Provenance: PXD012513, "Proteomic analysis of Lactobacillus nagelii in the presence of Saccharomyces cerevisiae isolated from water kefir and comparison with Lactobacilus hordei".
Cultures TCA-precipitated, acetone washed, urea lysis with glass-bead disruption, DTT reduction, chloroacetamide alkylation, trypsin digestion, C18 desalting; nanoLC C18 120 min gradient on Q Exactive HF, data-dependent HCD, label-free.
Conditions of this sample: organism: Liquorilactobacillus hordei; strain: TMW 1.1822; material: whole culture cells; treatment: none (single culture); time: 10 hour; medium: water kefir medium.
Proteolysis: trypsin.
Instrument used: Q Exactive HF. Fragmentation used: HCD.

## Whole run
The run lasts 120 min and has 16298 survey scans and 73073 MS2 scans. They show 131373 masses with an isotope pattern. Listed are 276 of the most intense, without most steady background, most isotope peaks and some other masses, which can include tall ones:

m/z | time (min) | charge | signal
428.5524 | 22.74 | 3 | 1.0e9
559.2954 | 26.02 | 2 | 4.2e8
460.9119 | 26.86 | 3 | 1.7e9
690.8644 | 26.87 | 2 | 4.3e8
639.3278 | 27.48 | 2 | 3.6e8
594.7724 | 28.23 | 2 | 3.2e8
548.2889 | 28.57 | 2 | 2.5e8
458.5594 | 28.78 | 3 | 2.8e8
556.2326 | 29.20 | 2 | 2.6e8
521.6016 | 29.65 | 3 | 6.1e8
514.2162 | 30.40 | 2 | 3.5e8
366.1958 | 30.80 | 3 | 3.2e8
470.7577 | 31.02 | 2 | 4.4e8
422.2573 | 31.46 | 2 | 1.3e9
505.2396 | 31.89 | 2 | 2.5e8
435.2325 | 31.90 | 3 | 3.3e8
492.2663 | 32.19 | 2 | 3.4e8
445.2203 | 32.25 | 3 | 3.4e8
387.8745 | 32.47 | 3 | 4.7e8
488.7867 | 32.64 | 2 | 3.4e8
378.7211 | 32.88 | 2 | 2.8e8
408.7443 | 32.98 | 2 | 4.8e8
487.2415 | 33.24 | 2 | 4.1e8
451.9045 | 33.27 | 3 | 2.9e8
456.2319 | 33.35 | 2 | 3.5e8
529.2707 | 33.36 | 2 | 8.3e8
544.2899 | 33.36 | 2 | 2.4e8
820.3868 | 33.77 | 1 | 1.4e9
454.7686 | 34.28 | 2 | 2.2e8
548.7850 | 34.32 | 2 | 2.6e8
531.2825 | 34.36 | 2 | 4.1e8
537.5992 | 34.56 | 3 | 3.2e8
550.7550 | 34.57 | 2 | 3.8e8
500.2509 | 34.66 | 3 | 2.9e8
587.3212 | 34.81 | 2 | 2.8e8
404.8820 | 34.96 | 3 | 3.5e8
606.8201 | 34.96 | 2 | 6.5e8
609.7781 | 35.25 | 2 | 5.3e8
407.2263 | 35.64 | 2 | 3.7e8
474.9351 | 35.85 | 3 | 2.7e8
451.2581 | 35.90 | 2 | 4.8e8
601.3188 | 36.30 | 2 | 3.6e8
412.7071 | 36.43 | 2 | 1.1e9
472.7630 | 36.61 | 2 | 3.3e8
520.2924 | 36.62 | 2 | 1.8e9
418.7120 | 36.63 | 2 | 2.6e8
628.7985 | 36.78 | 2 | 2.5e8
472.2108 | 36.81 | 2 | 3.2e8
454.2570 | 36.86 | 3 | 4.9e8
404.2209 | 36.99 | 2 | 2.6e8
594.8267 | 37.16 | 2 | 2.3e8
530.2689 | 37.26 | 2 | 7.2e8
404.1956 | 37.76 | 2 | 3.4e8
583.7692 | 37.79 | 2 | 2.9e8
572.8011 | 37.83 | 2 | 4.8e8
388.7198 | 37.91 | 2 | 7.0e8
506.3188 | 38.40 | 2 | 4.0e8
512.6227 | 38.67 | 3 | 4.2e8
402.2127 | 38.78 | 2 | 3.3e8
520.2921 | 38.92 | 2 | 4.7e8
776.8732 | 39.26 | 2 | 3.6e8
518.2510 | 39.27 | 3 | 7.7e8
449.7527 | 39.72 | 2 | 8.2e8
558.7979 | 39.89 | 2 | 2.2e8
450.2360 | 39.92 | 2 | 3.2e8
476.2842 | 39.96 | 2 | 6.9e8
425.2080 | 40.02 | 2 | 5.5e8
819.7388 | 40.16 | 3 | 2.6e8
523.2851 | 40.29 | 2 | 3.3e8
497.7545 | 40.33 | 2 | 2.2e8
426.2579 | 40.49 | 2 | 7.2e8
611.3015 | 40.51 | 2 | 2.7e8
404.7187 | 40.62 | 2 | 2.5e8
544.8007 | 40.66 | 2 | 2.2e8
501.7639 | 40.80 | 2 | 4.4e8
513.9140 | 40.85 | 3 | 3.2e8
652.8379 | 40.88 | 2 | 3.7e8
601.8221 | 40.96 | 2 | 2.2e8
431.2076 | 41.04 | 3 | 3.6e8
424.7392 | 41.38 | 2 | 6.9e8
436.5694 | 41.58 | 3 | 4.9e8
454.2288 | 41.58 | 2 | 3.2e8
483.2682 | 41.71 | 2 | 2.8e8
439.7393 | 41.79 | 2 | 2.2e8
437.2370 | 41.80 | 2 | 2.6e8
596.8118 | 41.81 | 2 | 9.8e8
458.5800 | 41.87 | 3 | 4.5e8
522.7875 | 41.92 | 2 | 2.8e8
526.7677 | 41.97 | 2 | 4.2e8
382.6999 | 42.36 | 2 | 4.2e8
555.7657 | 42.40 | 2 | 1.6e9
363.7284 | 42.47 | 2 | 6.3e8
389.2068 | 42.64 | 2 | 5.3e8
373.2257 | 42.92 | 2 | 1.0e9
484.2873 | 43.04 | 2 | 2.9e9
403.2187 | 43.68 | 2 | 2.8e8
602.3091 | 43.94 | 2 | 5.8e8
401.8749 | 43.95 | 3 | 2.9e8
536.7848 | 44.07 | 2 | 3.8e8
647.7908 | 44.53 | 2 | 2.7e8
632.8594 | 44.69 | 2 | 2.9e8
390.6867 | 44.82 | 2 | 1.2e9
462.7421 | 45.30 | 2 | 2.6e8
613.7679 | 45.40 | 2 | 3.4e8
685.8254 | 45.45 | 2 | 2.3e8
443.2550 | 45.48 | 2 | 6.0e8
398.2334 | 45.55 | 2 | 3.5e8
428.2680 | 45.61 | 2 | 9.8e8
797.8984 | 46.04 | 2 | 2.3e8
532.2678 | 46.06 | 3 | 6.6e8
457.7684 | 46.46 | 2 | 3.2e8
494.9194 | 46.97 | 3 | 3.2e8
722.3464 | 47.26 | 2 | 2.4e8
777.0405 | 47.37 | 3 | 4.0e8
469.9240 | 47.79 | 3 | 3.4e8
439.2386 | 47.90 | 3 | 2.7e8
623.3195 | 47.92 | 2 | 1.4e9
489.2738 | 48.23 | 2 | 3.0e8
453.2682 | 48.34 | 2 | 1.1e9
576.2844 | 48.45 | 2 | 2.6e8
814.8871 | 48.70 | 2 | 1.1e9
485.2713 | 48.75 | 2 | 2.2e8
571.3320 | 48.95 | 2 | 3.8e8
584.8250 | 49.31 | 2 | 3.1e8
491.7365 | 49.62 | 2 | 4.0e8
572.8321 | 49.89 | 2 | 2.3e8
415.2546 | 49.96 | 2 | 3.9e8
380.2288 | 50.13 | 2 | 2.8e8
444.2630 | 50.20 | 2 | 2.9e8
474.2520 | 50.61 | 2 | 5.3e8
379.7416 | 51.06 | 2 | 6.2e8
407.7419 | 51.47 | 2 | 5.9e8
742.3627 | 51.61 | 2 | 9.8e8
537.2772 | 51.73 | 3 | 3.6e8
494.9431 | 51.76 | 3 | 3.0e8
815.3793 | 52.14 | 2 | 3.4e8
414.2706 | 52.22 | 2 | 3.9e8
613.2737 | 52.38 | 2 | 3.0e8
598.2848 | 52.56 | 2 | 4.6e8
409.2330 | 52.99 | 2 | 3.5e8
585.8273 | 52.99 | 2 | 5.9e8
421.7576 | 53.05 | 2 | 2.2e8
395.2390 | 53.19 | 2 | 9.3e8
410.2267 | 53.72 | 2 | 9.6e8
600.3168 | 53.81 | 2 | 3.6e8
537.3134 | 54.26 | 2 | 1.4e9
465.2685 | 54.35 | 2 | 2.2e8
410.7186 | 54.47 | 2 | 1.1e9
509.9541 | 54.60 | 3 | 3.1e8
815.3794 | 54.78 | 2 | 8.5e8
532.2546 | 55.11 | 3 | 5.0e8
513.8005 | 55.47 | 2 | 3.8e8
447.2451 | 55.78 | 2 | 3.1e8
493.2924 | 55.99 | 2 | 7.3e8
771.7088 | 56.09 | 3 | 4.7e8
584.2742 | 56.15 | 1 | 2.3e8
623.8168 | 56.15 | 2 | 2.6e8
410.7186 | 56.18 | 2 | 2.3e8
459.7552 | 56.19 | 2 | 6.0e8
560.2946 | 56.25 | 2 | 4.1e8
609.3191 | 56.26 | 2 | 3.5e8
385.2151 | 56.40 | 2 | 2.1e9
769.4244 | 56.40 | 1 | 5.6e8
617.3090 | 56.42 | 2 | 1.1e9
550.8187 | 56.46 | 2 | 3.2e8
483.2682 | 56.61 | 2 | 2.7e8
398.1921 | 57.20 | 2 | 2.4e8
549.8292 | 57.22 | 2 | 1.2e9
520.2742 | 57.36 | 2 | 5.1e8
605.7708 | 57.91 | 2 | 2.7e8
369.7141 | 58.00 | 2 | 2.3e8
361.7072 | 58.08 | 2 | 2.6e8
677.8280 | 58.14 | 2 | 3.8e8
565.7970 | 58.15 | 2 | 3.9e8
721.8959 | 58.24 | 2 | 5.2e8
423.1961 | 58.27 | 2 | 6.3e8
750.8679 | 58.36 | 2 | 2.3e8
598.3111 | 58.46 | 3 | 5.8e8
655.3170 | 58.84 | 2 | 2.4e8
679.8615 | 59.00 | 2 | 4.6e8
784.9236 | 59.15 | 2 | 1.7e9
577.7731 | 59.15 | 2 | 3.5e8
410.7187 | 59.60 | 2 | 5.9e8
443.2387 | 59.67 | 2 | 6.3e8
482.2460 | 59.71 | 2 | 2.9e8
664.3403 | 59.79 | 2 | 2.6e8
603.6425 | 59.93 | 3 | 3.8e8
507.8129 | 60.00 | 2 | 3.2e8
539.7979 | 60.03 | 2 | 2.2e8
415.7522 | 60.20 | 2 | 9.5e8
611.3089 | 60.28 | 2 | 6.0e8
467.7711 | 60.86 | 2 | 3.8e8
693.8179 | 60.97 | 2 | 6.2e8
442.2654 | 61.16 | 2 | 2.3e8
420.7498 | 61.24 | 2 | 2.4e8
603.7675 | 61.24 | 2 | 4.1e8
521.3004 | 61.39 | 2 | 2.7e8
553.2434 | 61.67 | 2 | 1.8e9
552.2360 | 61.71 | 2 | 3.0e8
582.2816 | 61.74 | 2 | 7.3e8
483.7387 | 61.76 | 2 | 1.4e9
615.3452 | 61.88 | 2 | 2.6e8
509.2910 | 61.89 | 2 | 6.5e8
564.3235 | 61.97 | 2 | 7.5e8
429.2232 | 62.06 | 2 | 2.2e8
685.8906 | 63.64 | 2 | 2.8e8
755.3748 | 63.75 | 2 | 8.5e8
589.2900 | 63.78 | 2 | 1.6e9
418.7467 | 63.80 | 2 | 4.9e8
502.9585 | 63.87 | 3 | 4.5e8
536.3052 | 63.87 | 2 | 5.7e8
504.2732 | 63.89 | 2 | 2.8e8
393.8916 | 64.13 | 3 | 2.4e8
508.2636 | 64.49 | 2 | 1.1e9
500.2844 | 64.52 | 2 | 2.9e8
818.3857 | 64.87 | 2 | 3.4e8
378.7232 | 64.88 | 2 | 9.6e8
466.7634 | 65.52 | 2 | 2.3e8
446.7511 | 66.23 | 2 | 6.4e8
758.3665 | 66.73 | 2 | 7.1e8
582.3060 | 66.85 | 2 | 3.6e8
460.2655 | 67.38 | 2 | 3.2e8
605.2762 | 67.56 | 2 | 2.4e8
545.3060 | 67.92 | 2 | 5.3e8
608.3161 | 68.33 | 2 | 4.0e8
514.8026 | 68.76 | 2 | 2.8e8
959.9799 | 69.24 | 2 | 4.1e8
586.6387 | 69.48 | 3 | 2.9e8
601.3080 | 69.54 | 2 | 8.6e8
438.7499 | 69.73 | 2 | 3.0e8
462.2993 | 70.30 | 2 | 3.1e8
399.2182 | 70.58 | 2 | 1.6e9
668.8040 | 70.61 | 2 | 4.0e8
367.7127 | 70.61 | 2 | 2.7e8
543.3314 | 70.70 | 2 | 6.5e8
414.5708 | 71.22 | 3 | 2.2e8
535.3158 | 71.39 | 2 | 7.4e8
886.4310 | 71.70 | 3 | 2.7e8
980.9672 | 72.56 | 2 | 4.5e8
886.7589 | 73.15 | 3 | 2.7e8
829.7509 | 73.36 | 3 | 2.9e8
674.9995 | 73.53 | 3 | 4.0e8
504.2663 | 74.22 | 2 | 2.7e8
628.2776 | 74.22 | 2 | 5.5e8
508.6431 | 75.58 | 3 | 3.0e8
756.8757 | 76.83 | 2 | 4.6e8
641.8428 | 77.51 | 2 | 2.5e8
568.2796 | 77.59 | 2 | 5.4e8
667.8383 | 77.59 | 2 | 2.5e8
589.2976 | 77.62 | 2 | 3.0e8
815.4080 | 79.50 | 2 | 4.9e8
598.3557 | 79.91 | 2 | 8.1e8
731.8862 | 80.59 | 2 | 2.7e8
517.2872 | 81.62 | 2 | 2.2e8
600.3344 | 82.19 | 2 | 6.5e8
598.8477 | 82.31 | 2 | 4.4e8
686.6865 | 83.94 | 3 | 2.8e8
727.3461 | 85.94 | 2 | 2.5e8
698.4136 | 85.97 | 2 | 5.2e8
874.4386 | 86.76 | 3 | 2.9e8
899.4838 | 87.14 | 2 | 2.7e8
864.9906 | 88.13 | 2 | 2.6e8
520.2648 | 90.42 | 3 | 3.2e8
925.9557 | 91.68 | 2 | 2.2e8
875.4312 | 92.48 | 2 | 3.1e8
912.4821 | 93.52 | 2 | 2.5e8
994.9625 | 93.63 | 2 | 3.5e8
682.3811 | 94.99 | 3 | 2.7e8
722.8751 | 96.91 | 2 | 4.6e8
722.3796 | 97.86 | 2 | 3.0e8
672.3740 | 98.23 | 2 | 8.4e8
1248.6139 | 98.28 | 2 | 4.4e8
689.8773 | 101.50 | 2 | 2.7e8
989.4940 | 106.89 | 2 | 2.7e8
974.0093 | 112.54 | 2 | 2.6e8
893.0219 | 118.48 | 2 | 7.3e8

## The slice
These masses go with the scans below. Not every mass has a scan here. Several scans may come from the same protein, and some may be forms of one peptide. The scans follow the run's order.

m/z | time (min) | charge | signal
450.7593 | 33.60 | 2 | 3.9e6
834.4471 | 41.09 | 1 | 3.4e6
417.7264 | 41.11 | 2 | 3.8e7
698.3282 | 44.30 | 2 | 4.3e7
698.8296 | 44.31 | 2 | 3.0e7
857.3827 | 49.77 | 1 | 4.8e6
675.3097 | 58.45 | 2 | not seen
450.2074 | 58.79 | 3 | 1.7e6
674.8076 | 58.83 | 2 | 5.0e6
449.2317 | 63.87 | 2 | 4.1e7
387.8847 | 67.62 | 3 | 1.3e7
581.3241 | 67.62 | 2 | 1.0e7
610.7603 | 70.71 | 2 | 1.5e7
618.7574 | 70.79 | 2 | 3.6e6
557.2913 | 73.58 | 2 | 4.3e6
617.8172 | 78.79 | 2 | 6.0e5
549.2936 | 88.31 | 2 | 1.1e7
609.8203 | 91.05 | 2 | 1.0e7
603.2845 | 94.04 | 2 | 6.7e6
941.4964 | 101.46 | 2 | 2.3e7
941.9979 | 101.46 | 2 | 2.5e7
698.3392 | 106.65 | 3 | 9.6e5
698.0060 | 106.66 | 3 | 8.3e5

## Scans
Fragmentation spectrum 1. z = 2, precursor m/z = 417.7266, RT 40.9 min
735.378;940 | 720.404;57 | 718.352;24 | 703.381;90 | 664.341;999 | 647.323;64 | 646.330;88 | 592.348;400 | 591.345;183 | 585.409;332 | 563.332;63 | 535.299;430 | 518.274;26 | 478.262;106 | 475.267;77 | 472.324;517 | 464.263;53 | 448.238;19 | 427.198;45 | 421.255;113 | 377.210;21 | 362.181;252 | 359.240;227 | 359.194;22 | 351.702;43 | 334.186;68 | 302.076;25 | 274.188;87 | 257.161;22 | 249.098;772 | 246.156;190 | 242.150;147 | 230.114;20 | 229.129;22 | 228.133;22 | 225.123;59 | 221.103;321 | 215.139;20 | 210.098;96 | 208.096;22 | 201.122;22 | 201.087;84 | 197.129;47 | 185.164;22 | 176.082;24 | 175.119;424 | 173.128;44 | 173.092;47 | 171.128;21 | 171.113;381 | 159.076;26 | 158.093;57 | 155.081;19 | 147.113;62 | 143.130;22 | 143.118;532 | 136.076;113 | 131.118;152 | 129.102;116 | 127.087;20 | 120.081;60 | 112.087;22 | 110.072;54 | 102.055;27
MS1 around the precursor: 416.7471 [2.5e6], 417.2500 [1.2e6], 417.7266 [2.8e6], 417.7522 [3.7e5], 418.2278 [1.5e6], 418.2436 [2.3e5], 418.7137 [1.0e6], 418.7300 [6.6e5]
Rank 1: VAENFVR
Est. probability: 0.99
Protein: Glucose-6-phosphate 1-dehydrogenase (zwf, A0A3S6QX85, Liquorilactobacillus hordei)
Fragment matches:
mz,ion
102.055,immonium E
112.087,immonium R-NH3
120.081,immonium F
143.118,a2
158.093,y1-NH3
171.113,b2
173.092,internal AE-CO
175.119,y1
201.087,internal AE
257.161,y2-NH3
274.188,y2
421.255,y3
518.274,y4-NH3
535.299,y4
646.330,y5-H2O
664.341,y5
718.352,y6-NH3
735.378,y6

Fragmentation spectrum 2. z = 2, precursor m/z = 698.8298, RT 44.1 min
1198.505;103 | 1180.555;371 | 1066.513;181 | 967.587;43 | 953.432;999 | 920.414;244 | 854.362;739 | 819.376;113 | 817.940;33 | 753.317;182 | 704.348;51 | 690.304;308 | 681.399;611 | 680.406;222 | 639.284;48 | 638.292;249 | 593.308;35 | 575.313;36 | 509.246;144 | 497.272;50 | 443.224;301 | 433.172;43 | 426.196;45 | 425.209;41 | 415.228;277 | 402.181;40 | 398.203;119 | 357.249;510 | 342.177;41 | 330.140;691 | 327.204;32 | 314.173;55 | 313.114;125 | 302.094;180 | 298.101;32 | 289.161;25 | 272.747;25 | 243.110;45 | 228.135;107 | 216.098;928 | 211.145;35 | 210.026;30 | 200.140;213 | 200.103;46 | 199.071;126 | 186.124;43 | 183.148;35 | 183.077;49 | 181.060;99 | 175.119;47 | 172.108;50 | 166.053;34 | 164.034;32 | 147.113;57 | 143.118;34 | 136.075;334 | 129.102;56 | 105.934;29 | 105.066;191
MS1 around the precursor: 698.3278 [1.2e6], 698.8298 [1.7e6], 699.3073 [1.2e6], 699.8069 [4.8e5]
Rank 1: SQNIVTDEGYNR selected as M+1
Est. probability: 0.99
Protein: Glucose-6-phosphate 1-dehydrogenase (zwf, A0A3S6QX85, Liquorilactobacillus hordei)
Fragment matches:
mz,ion
136.075,immonium Y
175.119,y1
199.071,b2-NH3
200.140,internal NI-CO
216.098,b2
228.135,internal NI
243.110,internal QN
289.161,y2
313.114,b3-NH3
327.204,internal NIV
330.140,b3
415.228,a4
425.209,b4-H2O
426.196,b4-NH3
443.224,b4
509.246,y4
638.292,y5
753.317,y6
854.362,y7
953.432,y8
1066.513,y9
1180.555,y10

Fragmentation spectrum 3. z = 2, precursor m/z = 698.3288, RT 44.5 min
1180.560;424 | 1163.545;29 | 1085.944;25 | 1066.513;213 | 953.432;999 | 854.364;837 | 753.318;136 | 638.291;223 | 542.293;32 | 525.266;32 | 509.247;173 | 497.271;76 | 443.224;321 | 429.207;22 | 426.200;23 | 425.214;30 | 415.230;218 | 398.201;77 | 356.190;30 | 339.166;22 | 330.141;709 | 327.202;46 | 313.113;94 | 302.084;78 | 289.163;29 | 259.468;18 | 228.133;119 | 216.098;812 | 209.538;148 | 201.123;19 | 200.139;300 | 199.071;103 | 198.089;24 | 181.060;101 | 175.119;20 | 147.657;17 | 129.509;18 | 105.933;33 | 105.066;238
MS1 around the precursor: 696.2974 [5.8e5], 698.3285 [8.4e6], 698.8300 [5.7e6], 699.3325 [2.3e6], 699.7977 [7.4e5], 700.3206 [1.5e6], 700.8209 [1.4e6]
Rank 1: SQNIVTDEGYNR
Est. probability: 0.99
Protein: Glucose-6-phosphate 1-dehydrogenase (zwf, A0A3S6QX85, Liquorilactobacillus hordei)
Fragment matches:
mz,ion
175.119,y1
198.089,b2-H2O
199.071,b2-NH3
200.139,internal NI-CO
201.123,internal VT
216.098,b2
228.133,internal NI
289.163,y2
313.113,b3-NH3
327.202,internal NIV
330.141,b3
356.190,internal QNI
415.230,a4
425.214,b4-H2O
426.200,b4-NH3
443.224,b4
509.247,y4
525.266,b5-NH3
542.293,b5
638.291,y5
753.318,y6
854.364,y7
953.432,y8
1066.513,y9
1180.560,y10

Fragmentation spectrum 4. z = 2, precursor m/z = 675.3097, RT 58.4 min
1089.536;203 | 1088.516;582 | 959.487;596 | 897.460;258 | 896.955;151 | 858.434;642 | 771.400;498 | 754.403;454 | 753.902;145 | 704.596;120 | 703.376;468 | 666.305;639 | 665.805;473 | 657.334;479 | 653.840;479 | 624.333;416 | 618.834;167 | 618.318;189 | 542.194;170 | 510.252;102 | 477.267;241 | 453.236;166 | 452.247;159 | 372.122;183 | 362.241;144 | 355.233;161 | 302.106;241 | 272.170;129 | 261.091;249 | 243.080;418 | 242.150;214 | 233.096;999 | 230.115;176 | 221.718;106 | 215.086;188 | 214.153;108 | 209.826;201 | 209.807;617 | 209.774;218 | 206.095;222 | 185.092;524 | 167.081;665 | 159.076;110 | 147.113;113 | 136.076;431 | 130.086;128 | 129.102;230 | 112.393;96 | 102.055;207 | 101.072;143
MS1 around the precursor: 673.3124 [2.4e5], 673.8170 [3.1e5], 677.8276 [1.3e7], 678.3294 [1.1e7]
Rank 1: EMETSFFDSKK selected as M+1
Est. probability: 0.99
Protein: Glucose-6-phosphate 1-dehydrogenase (zwf, A0A3S6QX85, Liquorilactobacillus hordei)
Fragment matches:
mz,ion
102.055,a1
129.102,y1-H2O
130.086,y1-NH3
147.113,y1
233.096,a2
243.080,b2-H2O
261.091,b2
362.241,y3
372.122,b3-H2O
477.267,y4
624.333,y5
665.805,prec-H2O²⁺
666.305,prec-NH3²⁺
771.400,y6
858.434,y7
959.487,y8
1088.516,y9

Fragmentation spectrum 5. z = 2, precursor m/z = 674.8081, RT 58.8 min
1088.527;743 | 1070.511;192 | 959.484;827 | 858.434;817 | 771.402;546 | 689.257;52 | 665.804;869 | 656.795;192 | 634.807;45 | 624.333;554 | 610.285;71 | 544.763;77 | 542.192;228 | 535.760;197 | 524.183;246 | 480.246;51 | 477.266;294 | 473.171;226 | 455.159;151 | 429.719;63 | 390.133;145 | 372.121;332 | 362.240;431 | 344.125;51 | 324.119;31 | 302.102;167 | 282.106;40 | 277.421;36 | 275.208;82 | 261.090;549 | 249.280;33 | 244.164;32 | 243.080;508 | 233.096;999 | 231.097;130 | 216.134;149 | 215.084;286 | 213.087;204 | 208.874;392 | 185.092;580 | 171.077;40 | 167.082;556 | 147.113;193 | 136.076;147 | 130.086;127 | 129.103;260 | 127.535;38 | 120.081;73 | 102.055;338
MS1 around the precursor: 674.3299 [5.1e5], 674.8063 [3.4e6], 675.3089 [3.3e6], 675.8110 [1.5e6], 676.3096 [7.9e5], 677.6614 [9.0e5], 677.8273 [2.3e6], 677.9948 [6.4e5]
Rank 1: EMETSFFDSKK
Est. probability: 0.99
Protein: Glucose-6-phosphate 1-dehydrogenase (zwf, A0A3S6QX85, Liquorilactobacillus hordei)
Fragment matches:
mz,ion
102.055,a1
120.081,immonium F
129.103,y1-H2O
130.086,y1-NH3
147.113,y1
213.087,internal ET-H2O
216.134,internal SK
231.097,internal ET
233.096,a2
243.080,b2-H2O
261.090,b2
275.208,y2
362.240,y3
372.121,b3-H2O
390.133,b3
429.719,y7²⁺
473.171,b4-H2O
477.266,y4
480.246,y8²⁺
535.760,y9-H2O²⁺
544.763,y9²⁺
610.285,y10²⁺
624.333,y5
665.804,prec-H2O²⁺
771.402,y6
858.434,y7
959.484,y8
1070.511,y9-H2O
1088.527,y9

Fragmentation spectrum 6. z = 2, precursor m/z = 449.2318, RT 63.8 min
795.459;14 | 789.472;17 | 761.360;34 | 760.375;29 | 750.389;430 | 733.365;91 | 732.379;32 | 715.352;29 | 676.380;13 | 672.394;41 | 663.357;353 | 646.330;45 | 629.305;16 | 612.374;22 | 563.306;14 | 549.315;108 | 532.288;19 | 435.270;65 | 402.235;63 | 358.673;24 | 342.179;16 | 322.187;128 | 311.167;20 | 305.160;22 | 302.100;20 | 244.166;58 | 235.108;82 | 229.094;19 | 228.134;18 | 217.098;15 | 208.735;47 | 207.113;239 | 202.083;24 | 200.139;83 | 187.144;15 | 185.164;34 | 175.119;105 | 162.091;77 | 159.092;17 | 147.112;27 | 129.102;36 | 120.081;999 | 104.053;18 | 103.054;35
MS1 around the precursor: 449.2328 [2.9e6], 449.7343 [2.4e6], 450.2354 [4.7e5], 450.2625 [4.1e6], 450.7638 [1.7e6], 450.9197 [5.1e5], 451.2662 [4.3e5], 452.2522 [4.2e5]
Rank 1: FSNNLFR
Est. probability: 0.99
Protein: Glucose-6-phosphate 1-dehydrogenase (zwf, A0A3S6QX85, Liquorilactobacillus hordei)
Fragment matches:
mz,ion
120.081,immonium F
175.119,y1
200.139,internal NL-CO
202.083,internal SN
207.113,a2
217.098,b2-H2O
228.134,internal NL
229.094,internal NN
235.108,b2
305.160,y2-NH3
322.187,y2
342.179,internal NNL
435.270,y3
532.288,y4-NH3
549.315,y4
646.330,y5-NH3
663.357,y5
732.379,y6-H2O
733.365,y6-NH3
750.389,y6

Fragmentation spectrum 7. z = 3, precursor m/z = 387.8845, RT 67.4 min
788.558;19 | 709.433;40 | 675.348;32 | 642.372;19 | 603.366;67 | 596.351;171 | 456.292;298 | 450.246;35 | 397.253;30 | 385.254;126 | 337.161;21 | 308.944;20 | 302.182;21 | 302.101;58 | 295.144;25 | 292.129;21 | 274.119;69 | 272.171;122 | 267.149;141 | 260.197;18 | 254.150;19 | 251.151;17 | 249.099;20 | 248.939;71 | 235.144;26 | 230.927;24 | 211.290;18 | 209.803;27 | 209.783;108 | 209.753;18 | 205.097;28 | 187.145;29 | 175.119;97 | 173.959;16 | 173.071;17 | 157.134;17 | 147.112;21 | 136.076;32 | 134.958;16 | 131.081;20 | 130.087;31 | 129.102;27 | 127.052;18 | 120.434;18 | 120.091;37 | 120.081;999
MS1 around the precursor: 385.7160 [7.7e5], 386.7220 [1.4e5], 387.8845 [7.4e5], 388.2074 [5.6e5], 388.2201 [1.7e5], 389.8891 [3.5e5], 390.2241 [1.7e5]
Rank 1: FFGTIAQHLK
Est. probability: 0.98
Protein: Glucose-6-phosphate 1-dehydrogenase (zwf, A0A3S6QX85, Liquorilactobacillus hordei)
Fragment matches:
mz,ion
120.081,immonium F
129.102,y1-H2O
130.087,y1-NH3
147.112,y1
205.097,internal FG
251.151,internal HL
260.197,y2
267.149,a2
295.144,b2
337.161,internal AQH
397.253,y3
450.246,internal IAQH
596.351,y5
709.433,y6

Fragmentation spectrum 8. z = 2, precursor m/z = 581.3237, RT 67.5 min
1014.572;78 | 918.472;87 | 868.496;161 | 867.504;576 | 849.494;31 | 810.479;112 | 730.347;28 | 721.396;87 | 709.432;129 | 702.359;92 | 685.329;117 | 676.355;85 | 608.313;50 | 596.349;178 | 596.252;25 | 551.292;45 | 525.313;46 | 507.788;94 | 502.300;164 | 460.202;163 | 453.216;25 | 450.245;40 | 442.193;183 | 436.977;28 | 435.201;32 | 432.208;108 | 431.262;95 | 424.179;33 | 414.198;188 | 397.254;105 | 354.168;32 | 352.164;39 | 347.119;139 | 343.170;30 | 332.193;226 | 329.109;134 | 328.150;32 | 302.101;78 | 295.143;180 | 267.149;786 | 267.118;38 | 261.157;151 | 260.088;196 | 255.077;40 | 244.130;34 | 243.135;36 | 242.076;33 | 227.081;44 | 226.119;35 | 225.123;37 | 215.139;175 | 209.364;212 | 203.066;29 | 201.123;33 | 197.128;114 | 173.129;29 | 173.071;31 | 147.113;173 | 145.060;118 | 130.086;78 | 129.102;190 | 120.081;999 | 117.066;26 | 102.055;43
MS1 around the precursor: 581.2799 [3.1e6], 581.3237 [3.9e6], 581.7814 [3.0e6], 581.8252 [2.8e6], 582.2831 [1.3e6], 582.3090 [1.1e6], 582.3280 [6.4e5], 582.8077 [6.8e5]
Same neutral mass as scan 7, in a different charge state and at about the same time. The peaks in common include that scan's b2, y1, y3, y5 and y6.
Rank 1: FFGTIAQHLK
Est. probability: 0.99
Protein: Glucose-6-phosphate 1-dehydrogenase (zwf, A0A3S6QX85, Liquorilactobacillus hordei)
Fragment matches:
mz,ion
120.081,immonium F
129.102,y1-H2O
130.086,y1-NH3
147.113,y1
197.128,internal TI-H2O
215.139,internal TI
267.149,a2
295.143,b2
352.164,b3
397.254,y3
435.201,b4-H2O
450.245,internal IAQH
453.216,b4
507.788,y9²⁺
525.313,y4
596.349,y5
709.432,y6
810.479,y7
849.494,y8-H2O
867.504,y8
1014.572,y9

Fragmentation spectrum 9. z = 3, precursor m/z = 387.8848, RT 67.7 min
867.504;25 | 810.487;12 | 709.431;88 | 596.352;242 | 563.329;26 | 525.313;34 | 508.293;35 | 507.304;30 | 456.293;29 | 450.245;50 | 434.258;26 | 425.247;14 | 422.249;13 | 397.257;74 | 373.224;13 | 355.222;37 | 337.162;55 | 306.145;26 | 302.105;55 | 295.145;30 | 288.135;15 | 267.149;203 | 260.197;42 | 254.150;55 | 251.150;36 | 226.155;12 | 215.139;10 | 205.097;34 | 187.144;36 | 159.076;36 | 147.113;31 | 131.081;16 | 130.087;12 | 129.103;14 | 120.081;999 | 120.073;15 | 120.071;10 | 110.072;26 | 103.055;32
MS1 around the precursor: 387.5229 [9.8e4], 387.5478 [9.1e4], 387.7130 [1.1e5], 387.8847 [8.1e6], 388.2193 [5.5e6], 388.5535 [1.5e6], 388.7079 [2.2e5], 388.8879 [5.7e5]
Same neutral mass as scan 8, at another charge and at about the same time. Shared peaks include that scan's b2, y1, y3, y4, y5, y6, y7 and y8.
Rank 1: FFGTIAQHLK
Est. probability: 0.99
Protein: Glucose-6-phosphate 1-dehydrogenase (zwf, A0A3S6QX85, Liquorilactobacillus hordei)
Fragment matches:
mz,ion
110.072,immonium H
120.081,immonium F
129.103,y1-H2O
130.087,y1-NH3
131.081,internal GT-CO
147.113,y1
159.076,internal GT
187.144,internal TI-CO
205.097,internal FG
215.139,internal TI
251.150,internal HL
260.197,y2
267.149,a2
288.135,internal FGT-H2O
295.145,b2
306.145,internal FGT
337.162,internal AQH
355.222,y6²⁺
397.257,y3
425.247,y8-H2O²⁺
434.258,y8²⁺
450.245,internal IAQH
507.304,y4-H2O
508.293,y4-NH3
525.313,y4
596.352,y5
709.431,y6
810.487,y7
867.504,y8

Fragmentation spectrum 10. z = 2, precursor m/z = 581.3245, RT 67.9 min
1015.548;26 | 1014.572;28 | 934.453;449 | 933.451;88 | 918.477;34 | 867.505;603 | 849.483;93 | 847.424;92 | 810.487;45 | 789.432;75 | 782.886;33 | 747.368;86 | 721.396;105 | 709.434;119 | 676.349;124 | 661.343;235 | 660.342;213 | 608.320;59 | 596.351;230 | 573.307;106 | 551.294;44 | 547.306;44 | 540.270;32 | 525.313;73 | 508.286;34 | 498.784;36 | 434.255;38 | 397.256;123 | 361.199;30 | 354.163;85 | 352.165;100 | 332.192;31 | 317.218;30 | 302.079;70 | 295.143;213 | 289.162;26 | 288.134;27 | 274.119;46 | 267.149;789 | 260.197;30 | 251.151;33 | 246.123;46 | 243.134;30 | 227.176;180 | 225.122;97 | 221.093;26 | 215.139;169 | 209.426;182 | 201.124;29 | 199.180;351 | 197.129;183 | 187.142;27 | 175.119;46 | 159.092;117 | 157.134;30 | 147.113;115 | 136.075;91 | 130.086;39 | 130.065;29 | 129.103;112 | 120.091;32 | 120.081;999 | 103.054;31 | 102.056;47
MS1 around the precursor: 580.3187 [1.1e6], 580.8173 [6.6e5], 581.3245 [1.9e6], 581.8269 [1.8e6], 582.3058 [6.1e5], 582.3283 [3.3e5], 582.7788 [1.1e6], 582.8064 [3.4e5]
Same precursor as scan 8 and at about the same time. Recurring here: that scan's y1, y3, y4, y5, y6, y7, y8 and y9.
Rank 1: FFGTIAQHLK
Est. probability: 0.99
Protein: Glucose-6-phosphate 1-dehydrogenase (zwf, A0A3S6QX85, Liquorilactobacillus hordei)
Fragment matches:
mz,ion
120.081,immonium F
129.103,y1-H2O
130.086,y1-NH3
147.113,y1
187.142,internal TI-CO
197.129,internal TI-H2O
215.139,internal TI
251.151,internal HL
260.197,y2
267.149,a2
295.143,b2
352.165,b3
397.256,y3
434.255,y8²⁺
498.784,y9-H2O²⁺
508.286,y4-NH3
525.313,y4
596.351,y5
709.434,y6
810.487,y7
867.505,y8
1014.572,y9

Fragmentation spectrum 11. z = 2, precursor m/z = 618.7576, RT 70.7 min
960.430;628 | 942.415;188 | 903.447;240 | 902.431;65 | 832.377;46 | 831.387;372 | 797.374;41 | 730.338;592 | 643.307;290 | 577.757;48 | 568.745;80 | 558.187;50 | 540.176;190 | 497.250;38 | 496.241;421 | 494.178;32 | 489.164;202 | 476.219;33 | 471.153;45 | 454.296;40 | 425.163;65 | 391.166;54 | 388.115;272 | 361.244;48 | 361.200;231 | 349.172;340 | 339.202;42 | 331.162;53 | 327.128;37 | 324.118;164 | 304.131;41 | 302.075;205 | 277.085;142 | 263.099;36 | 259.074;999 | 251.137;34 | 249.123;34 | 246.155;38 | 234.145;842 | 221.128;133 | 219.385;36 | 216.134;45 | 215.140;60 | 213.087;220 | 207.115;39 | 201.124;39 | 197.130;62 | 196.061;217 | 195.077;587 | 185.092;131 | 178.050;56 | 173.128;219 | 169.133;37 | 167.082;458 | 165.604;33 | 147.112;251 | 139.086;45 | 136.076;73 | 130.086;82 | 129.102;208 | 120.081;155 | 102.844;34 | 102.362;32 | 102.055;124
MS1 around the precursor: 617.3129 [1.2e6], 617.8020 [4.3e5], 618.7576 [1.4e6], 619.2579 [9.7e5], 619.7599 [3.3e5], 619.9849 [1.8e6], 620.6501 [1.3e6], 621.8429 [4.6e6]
Rank 1: EM(+15.99)ETSFFDSK
Est. probability: 0.99
Protein: Glucose-6-phosphate 1-dehydrogenase (zwf, A0A3S6QX85, Liquorilactobacillus hordei)
Fragment matches:
mz,ion
102.055,a1
120.081,immonium F
129.102,y1-H2O
130.086,y1-NH3
147.112,y1
213.087,b2-CH4SO
216.134,y2-H2O
234.145,y2
259.074,b2-H2O
277.085,b2
331.162,y3-H2O
349.172,y3
388.115,b3-H2O
489.164,b4-H2O
496.241,y4
643.307,y5
730.338,y6
831.387,y7
942.415,y8-H2O
960.430,y8

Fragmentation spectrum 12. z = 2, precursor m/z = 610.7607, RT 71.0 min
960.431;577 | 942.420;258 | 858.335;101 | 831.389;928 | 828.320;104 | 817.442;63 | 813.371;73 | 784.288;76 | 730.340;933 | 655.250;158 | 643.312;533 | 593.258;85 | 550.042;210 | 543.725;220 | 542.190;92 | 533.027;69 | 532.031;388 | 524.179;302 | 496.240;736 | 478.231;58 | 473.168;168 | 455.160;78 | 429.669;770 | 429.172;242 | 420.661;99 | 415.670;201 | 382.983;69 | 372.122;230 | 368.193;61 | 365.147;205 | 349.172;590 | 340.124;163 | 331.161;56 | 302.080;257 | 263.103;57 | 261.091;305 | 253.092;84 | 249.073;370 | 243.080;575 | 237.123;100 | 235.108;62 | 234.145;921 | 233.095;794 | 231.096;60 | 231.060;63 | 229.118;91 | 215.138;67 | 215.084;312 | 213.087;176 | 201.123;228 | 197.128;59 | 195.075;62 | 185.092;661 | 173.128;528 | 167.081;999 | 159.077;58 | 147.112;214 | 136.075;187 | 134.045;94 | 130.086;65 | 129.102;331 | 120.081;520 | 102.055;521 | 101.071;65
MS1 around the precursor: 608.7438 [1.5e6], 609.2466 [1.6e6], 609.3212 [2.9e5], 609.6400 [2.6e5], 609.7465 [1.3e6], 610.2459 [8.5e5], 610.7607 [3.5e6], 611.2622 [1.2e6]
Against scan 11, this peptide measures about 15.99 Da lighter. Recurring here: scan 11's y1, y2, y3, y4, y5, y6, y7 and y8. Moved by the same mass: that scan's b2 to 261.091.
Rank 1: EMETSFFDSK
Est. probability: 0.99
Protein: Glucose-6-phosphate 1-dehydrogenase (zwf, A0A3S6QX85, Liquorilactobacillus hordei)
Fragment matches:
mz,ion
102.055,a1
120.081,immonium F
129.102,y1-H2O
130.086,y1-NH3
147.112,y1
213.087,internal ET-H2O
231.096,internal ET
233.095,a2
234.145,y2
235.108,internal SF
243.080,b2-H2O
261.091,b2
263.103,internal FD
331.161,y3-H2O
349.172,y3
372.122,b3-H2O
473.168,b4-H2O
478.231,y4-H2O
496.240,y4
643.312,y5
730.340,y6
813.371,y7-H2O
831.389,y7
942.420,y8-H2O
960.431,y8

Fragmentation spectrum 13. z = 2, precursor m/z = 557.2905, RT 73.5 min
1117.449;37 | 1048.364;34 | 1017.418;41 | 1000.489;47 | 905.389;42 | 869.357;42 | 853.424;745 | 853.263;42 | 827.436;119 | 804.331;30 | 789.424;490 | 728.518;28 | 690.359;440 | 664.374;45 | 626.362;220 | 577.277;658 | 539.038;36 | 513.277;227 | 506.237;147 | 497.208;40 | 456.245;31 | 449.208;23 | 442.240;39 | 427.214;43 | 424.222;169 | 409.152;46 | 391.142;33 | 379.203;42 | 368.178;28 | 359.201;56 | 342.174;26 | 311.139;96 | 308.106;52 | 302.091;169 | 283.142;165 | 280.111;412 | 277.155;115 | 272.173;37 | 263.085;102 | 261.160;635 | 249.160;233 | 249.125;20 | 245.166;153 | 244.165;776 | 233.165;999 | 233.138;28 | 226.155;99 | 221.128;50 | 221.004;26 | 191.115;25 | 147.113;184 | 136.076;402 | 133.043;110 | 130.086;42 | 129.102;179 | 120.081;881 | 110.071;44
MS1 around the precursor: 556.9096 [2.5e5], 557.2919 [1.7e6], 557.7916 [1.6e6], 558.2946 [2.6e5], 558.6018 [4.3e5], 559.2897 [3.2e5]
Rank 1: LFYLAM(+15.99)SPR
Est. probability: 0.99
Protein: Glucose-6-phosphate 1-dehydrogenase (zwf, A0A3S6QX85, Liquorilactobacillus hordei)
Fragment matches:
mz,ion
120.081,immonium F
136.076,immonium Y
233.165,a2
249.160,internal YL-CO
261.160,b2
272.173,y2
277.155,internal YL
283.142,internal FY-CO
311.139,internal FY
342.174,y3-NH3
359.201,y3
424.222,b3
427.214,y7²⁺
442.240,y4-CH4SO
506.237,y4
513.277,y5-CH4SO
577.277,y5
626.362,y6-CH4SO
690.359,y6
789.424,y7-CH4SO
853.424,y7
1000.489,y8

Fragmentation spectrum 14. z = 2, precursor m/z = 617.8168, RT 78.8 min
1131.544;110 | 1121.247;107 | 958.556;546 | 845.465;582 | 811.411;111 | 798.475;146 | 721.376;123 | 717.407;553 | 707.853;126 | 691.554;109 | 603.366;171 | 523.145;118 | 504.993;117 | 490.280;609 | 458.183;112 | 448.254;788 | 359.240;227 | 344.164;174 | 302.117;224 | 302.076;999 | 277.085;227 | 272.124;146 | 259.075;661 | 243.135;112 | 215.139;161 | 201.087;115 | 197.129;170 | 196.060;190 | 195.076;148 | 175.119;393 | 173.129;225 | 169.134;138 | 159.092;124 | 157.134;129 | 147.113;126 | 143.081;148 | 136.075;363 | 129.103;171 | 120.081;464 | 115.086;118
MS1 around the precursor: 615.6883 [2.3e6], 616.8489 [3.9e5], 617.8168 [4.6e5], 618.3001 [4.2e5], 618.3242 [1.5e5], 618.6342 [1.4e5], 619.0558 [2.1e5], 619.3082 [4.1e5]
Rank 1: EM(+15.99)IQNIMALR
Est. probability: 0.99
Protein: Glucose-6-phosphate 1-dehydrogenase (zwf, A0A3S6QX85, Liquorilactobacillus hordei)
Fragment matches:
mz,ion
175.119,y1
259.075,b2-H2O
277.085,b2
359.240,y3
490.280,y4
603.366,y5
717.407,y6
845.465,y7
958.556,y8

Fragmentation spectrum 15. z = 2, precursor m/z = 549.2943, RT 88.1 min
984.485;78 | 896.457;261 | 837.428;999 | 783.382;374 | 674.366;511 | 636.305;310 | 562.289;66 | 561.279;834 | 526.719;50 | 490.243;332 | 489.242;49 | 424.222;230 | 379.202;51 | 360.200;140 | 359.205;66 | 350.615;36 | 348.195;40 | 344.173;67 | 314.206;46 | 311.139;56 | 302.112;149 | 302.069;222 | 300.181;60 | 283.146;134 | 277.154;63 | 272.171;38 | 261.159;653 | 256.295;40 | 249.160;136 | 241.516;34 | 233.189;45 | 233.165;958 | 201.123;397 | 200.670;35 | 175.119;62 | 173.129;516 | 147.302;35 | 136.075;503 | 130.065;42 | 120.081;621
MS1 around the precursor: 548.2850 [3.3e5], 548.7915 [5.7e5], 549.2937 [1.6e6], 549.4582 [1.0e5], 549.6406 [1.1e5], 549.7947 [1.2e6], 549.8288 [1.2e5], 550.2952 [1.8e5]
Against scan 13, this peptide measures about 15.99 Da lighter. The peaks in common include that scan's b2, b3, y2 and y3. Moved by the same mass: scan 13's y4 to 490.243, y5 to 561.279, y6 to 674.366, y7 to 837.428, y8 to 984.485.
Rank 1: LFYLAMSPR
Est. probability: 0.99
Protein: Glucose-6-phosphate 1-dehydrogenase (zwf, A0A3S6QX85, Liquorilactobacillus hordei)
Fragment matches:
mz,ion
120.081,immonium F
136.075,immonium Y
175.119,y1
233.165,a2
249.160,internal YL-CO
261.159,b2
272.171,y2
277.154,internal YL
283.146,internal FY-CO
311.139,internal FY
359.205,y3
424.222,b3
490.243,y4
561.279,y5
674.366,y6
837.428,y7
984.485,y8

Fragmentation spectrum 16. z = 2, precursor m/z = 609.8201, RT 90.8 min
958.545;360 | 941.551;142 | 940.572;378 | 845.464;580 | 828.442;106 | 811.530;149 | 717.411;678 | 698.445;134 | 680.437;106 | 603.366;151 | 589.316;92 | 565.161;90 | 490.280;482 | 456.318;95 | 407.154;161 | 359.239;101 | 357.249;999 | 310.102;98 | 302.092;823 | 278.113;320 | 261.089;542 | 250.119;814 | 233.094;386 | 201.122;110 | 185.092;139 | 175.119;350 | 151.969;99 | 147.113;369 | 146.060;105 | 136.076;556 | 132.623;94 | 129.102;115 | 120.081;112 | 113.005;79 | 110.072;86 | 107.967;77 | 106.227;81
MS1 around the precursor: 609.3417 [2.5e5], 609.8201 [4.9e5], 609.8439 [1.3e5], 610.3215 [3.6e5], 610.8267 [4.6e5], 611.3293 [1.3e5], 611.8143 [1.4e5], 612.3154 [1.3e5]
Compared with scan 14, this peptide measures about 15.99 Da lighter. Shared peaks include scan 14's y1, y3, y4, y5, y6, y7 and y8. Shifted by that mass: that scan's b2 to 261.089.
Rank 1: EMIQNIMALR
Est. probability: 0.99
Protein: Glucose-6-phosphate 1-dehydrogenase (zwf, A0A3S6QX85, Liquorilactobacillus hordei)
Fragment matches:
mz,ion
175.119,y1
233.094,a2
261.089,b2
359.239,y3
490.280,y4
603.366,y5
717.411,y6
828.442,y7-NH3
845.464,y7
958.545,y8
Apparently also in the isolation window: NYELELVPIK, 2+, precursor 609.34. Ions: y1 147.113, b2 278.113, y3 357.249, b3 407.154, y4 456.318, y6 698.445, y7 811.530, y8 940.572

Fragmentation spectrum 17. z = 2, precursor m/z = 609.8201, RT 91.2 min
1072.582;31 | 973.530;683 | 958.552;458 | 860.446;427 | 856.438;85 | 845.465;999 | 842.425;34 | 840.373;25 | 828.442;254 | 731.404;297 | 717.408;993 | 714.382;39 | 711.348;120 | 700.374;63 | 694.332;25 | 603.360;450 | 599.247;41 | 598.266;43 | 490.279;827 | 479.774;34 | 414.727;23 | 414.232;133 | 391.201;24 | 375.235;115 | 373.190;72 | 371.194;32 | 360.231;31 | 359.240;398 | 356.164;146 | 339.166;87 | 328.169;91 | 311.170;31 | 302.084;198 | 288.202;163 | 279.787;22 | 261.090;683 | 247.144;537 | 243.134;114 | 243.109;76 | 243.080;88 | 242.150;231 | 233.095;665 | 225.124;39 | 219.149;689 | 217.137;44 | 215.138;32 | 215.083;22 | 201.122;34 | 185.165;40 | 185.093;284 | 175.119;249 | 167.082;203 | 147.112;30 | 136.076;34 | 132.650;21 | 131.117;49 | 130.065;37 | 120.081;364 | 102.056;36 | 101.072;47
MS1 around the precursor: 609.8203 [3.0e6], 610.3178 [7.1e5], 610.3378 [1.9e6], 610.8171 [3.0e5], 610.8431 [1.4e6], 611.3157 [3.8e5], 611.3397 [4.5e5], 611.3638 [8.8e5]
The same precursor as scan 16 and at about the same time. Recurring here: scan 16's b2, y1, y3, y4, y5, y6, y7 and y8.
Rank 1: EMIQNIMALR
Est. probability: 0.99
Protein: Glucose-6-phosphate 1-dehydrogenase (zwf, A0A3S6QX85, Liquorilactobacillus hordei)
Fragment matches:
mz,ion
101.072,immonium Q
102.056,a1
175.119,y1
233.095,a2
242.150,internal IQ
243.080,b2-H2O
243.109,internal QN
261.090,b2
288.202,y2
356.164,b3-H2O
359.240,y3
373.190,internal MIQ
414.727,y7-NH3²⁺
479.774,y8²⁺
490.279,y4
598.266,b5-H2O
599.247,b5-NH3
603.360,y5
700.374,y6-NH3
711.348,b6-H2O
717.408,y6
828.442,y7-NH3
845.465,y7
958.552,y8
Apparently also in the isolation window: FVIEQLDSLR, 2+, precursor 610.34. Ions: b2 247.144, y3 375.235, y6 731.404, y7 860.446, y8 973.530

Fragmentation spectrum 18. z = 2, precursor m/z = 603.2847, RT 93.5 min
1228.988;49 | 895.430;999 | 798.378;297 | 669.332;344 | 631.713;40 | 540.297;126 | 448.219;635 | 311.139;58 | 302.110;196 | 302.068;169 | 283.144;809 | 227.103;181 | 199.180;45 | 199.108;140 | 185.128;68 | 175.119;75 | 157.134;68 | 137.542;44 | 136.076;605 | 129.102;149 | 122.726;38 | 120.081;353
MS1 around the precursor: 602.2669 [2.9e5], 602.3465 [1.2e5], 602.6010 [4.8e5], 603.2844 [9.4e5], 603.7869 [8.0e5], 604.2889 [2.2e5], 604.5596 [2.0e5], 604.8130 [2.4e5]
Rank 1: YFPEEAFFR
Est. probability: 0.99
Protein: Glucose-6-phosphate 1-dehydrogenase (zwf, A0A3S6QX85, Liquorilactobacillus hordei)
Fragment matches:
mz,ion
120.081,immonium F
136.076,immonium Y
175.119,y1
199.108,internal PE-CO
227.103,internal PE
283.144,a2
311.139,b2
448.219,y7²⁺
540.297,y4
669.332,y5
798.378,y6
895.430,y7

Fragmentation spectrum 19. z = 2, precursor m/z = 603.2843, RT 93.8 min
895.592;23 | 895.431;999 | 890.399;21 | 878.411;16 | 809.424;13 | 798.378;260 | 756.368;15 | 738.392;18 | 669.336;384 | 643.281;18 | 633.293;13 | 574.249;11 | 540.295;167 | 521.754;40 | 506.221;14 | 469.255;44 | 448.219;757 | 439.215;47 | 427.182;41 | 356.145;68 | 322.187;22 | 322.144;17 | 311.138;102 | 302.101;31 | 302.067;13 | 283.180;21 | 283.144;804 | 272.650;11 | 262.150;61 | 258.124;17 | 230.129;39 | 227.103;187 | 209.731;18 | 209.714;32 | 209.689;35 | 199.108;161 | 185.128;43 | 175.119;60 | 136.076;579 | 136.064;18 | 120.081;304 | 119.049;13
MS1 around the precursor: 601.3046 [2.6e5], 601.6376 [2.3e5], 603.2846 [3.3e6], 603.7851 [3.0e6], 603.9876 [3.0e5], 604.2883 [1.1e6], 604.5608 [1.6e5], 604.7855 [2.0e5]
The same precursor as scan 18 and at about the same time. Shared peaks include that scan's b2, y1, y4, y5, y6, y7 and y7²⁺.
Rank 1: YFPEEAFFR
Est. probability: 0.99
Protein: Glucose-6-phosphate 1-dehydrogenase (zwf, A0A3S6QX85, Liquorilactobacillus hordei)
Fragment matches:
mz,ion
120.081,immonium F
136.076,immonium Y
175.119,y1
199.108,internal PE-CO
227.103,internal PE
283.144,a2
311.138,b2
322.187,y2
356.145,internal PEE
427.182,internal PEEA
439.215,y7-H2O²⁺
448.219,y7²⁺
469.255,y3
521.754,y8²⁺
540.295,y4
574.249,internal PEEAF
669.336,y5
798.378,y6
878.411,y7-NH3
895.431,y7

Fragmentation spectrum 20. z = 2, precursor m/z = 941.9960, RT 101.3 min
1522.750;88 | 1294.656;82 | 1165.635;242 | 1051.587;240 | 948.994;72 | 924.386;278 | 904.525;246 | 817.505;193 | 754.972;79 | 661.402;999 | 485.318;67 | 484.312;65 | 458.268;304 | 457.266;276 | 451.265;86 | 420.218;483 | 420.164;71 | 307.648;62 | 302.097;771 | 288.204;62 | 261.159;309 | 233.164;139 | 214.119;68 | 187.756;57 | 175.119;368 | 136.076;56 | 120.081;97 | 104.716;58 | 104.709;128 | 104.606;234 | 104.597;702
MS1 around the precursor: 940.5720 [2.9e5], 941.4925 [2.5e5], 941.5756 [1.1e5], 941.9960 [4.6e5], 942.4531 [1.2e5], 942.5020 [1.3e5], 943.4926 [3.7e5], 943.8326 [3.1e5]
Rank 1: LFVNNENFSGVPIYIR selected as M+1
Est. probability: 0.98
Protein: Glucose-6-phosphate 1-dehydrogenase (zwf, A0A3S6QX85, Liquorilactobacillus hordei)
Fragment matches:
mz,ion
120.081,immonium F
136.076,immonium Y
175.119,y1
214.119,internal VN
233.164,a2
261.159,b2
288.204,y2
451.265,y3
661.402,y5
904.525,y8
1051.587,y9
1165.635,y10
1294.656,y11
1522.750,y13

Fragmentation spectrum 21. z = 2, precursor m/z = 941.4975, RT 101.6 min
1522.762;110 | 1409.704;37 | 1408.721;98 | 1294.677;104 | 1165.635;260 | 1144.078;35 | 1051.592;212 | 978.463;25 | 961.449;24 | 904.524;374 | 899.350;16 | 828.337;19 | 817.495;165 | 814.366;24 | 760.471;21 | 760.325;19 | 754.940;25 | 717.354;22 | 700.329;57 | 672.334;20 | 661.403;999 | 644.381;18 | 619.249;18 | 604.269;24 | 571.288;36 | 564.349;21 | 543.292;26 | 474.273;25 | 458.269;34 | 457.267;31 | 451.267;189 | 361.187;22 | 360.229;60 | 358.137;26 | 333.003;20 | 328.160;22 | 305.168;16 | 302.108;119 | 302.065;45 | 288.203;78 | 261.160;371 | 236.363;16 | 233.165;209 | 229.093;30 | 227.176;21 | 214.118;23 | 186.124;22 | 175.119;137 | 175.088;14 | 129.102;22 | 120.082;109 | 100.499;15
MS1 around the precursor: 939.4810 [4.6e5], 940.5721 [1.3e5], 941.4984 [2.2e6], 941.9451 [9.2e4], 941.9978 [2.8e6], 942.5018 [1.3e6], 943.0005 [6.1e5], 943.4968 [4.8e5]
Rank 1: LFVNNENFSGVPIYIR
Est. probability: 0.99
Protein: Glucose-6-phosphate 1-dehydrogenase (zwf, A0A3S6QX85, Liquorilactobacillus hordei)
Fragment matches:
mz,ion
120.082,immonium F
175.119,y1
186.124,internal VN-CO
214.118,internal VN
229.093,internal NN
233.165,a2
261.160,b2
288.203,y2
328.160,internal VNN
358.137,internal NNE
360.229,b3
361.187,internal FVN
451.267,y3
474.273,b4
564.349,y4
571.288,b5-NH3
644.381,y5-NH3
661.403,y5
700.329,b6-NH3
717.354,b6
760.471,y6
814.366,b7-NH3
817.495,y7
904.524,y8
961.449,b8-NH3
978.463,b8
1051.592,y9
1165.635,y10
1294.677,y11
1408.721,y12
1522.762,y13

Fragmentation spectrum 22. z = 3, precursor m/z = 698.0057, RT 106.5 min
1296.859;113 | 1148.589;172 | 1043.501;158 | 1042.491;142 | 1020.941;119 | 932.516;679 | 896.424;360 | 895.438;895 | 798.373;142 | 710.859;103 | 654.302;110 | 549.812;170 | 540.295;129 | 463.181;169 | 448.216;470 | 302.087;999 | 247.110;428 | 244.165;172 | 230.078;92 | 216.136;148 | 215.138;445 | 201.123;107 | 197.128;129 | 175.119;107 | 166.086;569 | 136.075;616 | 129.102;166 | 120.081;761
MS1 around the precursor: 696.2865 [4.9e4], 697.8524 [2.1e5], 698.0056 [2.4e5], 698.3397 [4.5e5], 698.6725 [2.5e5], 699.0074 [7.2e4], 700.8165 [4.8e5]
Against scan 18, the neutral mass is about 886.44 Da heavier. Recurring here: that scan's y1, y4, y6, y7 and y7²⁺.
Rank 1: ELNDSISKYFPEEAFFR
Est. probability: 0.90
Protein: Glucose-6-phosphate 1-dehydrogenase (zwf, A0A3S6QX85, Liquorilactobacillus hordei)
Fragment matches:
mz,ion
120.081,immonium F
136.075,immonium Y
175.119,y1
201.123,internal SI
215.138,a2
216.136,internal SK
230.078,internal ND
448.216,y7²⁺
540.295,y4
654.302,b6-H2O
710.859,y11²⁺
798.373,y6
895.438,y7
1042.491,y8
1043.501,y8+i

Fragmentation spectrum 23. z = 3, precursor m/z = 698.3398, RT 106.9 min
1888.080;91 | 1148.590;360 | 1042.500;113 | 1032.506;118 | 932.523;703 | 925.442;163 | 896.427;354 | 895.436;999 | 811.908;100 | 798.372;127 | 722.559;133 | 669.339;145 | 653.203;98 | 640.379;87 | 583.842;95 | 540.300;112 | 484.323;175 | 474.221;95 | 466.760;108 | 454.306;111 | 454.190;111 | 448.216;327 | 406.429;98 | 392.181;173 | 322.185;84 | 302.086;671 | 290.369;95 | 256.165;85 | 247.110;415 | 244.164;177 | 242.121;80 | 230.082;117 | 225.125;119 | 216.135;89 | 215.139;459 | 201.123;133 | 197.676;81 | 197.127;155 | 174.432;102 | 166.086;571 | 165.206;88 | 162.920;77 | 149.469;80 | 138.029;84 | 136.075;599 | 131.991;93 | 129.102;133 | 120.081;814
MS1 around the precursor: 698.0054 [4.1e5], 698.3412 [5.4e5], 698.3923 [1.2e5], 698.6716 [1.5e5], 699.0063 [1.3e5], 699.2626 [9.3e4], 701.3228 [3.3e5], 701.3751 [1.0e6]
Rank 1: ELNDSISKYFPEEAFFR selected as M+1
Est. probability: 0.90
Protein: Glucose-6-phosphate 1-dehydrogenase (zwf, A0A3S6QX85, Liquorilactobacillus hordei)
Fragment matches:
mz,ion
120.081,immonium F
136.075,immonium Y
201.123,internal SI
215.139,a2
216.135,internal SK
225.125,b2-H2O
322.185,y2
448.216,y7²⁺
454.190,b4-H2O
540.300,y4
669.339,y5
798.372,y6
895.436,y7
925.442,y15²⁺
1032.506,b9-H2O
1042.500,y8

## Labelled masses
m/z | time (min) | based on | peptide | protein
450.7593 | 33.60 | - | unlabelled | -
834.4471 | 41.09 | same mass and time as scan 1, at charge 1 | VAENFVR | zwf
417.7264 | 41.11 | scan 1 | VAENFVR | zwf
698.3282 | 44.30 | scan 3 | SQNIVTDEGYNR | zwf
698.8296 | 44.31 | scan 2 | SQNIVTDEGYNR selected as M+1 | zwf
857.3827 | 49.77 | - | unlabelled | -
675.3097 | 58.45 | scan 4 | EMETSFFDSKK selected as M+1 | zwf
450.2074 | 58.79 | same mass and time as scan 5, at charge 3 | EMETSFFDSKK | zwf
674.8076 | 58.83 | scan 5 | EMETSFFDSKK | zwf
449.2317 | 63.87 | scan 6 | FSNNLFR | zwf
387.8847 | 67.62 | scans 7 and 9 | FFGTIAQHLK | zwf
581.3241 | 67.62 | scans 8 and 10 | FFGTIAQHLK | zwf
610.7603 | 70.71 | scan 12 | EMETSFFDSK | zwf
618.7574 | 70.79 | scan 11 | EM(+15.99)ETSFFDSK | zwf
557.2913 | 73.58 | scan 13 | LFYLAM(+15.99)SPR | zwf
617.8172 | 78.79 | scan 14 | EM(+15.99)IQNIMALR | zwf
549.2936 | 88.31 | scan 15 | LFYLAMSPR | zwf
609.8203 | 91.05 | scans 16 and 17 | EMIQNIMALR | zwf
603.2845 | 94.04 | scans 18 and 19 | YFPEEAFFR | zwf
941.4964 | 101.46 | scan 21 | LFVNNENFSGVPIYIR | zwf
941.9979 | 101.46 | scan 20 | LFVNNENFSGVPIYIR selected as M+1 | zwf
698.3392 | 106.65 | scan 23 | ELNDSISKYFPEEAFFR selected as M+1 | zwf
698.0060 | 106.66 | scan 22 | ELNDSISKYFPEEAFFR | zwf

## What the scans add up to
- Scans 1, 2, 3, 4, 5, 6, 7, 8, 9, 10, 11, 12, 13, 14, 15, 16, 17, 18, 19, 20, 21, 22 and 23: 11 peptides of Glucose-6-phosphate 1-dehydrogenase (zwf, A0A3S6QX85, Liquorilactobacillus hordei). These scans cover residues 114-144, 160-176, 184-200, 281-287, 319-334 and 352-362 of its 484 residues.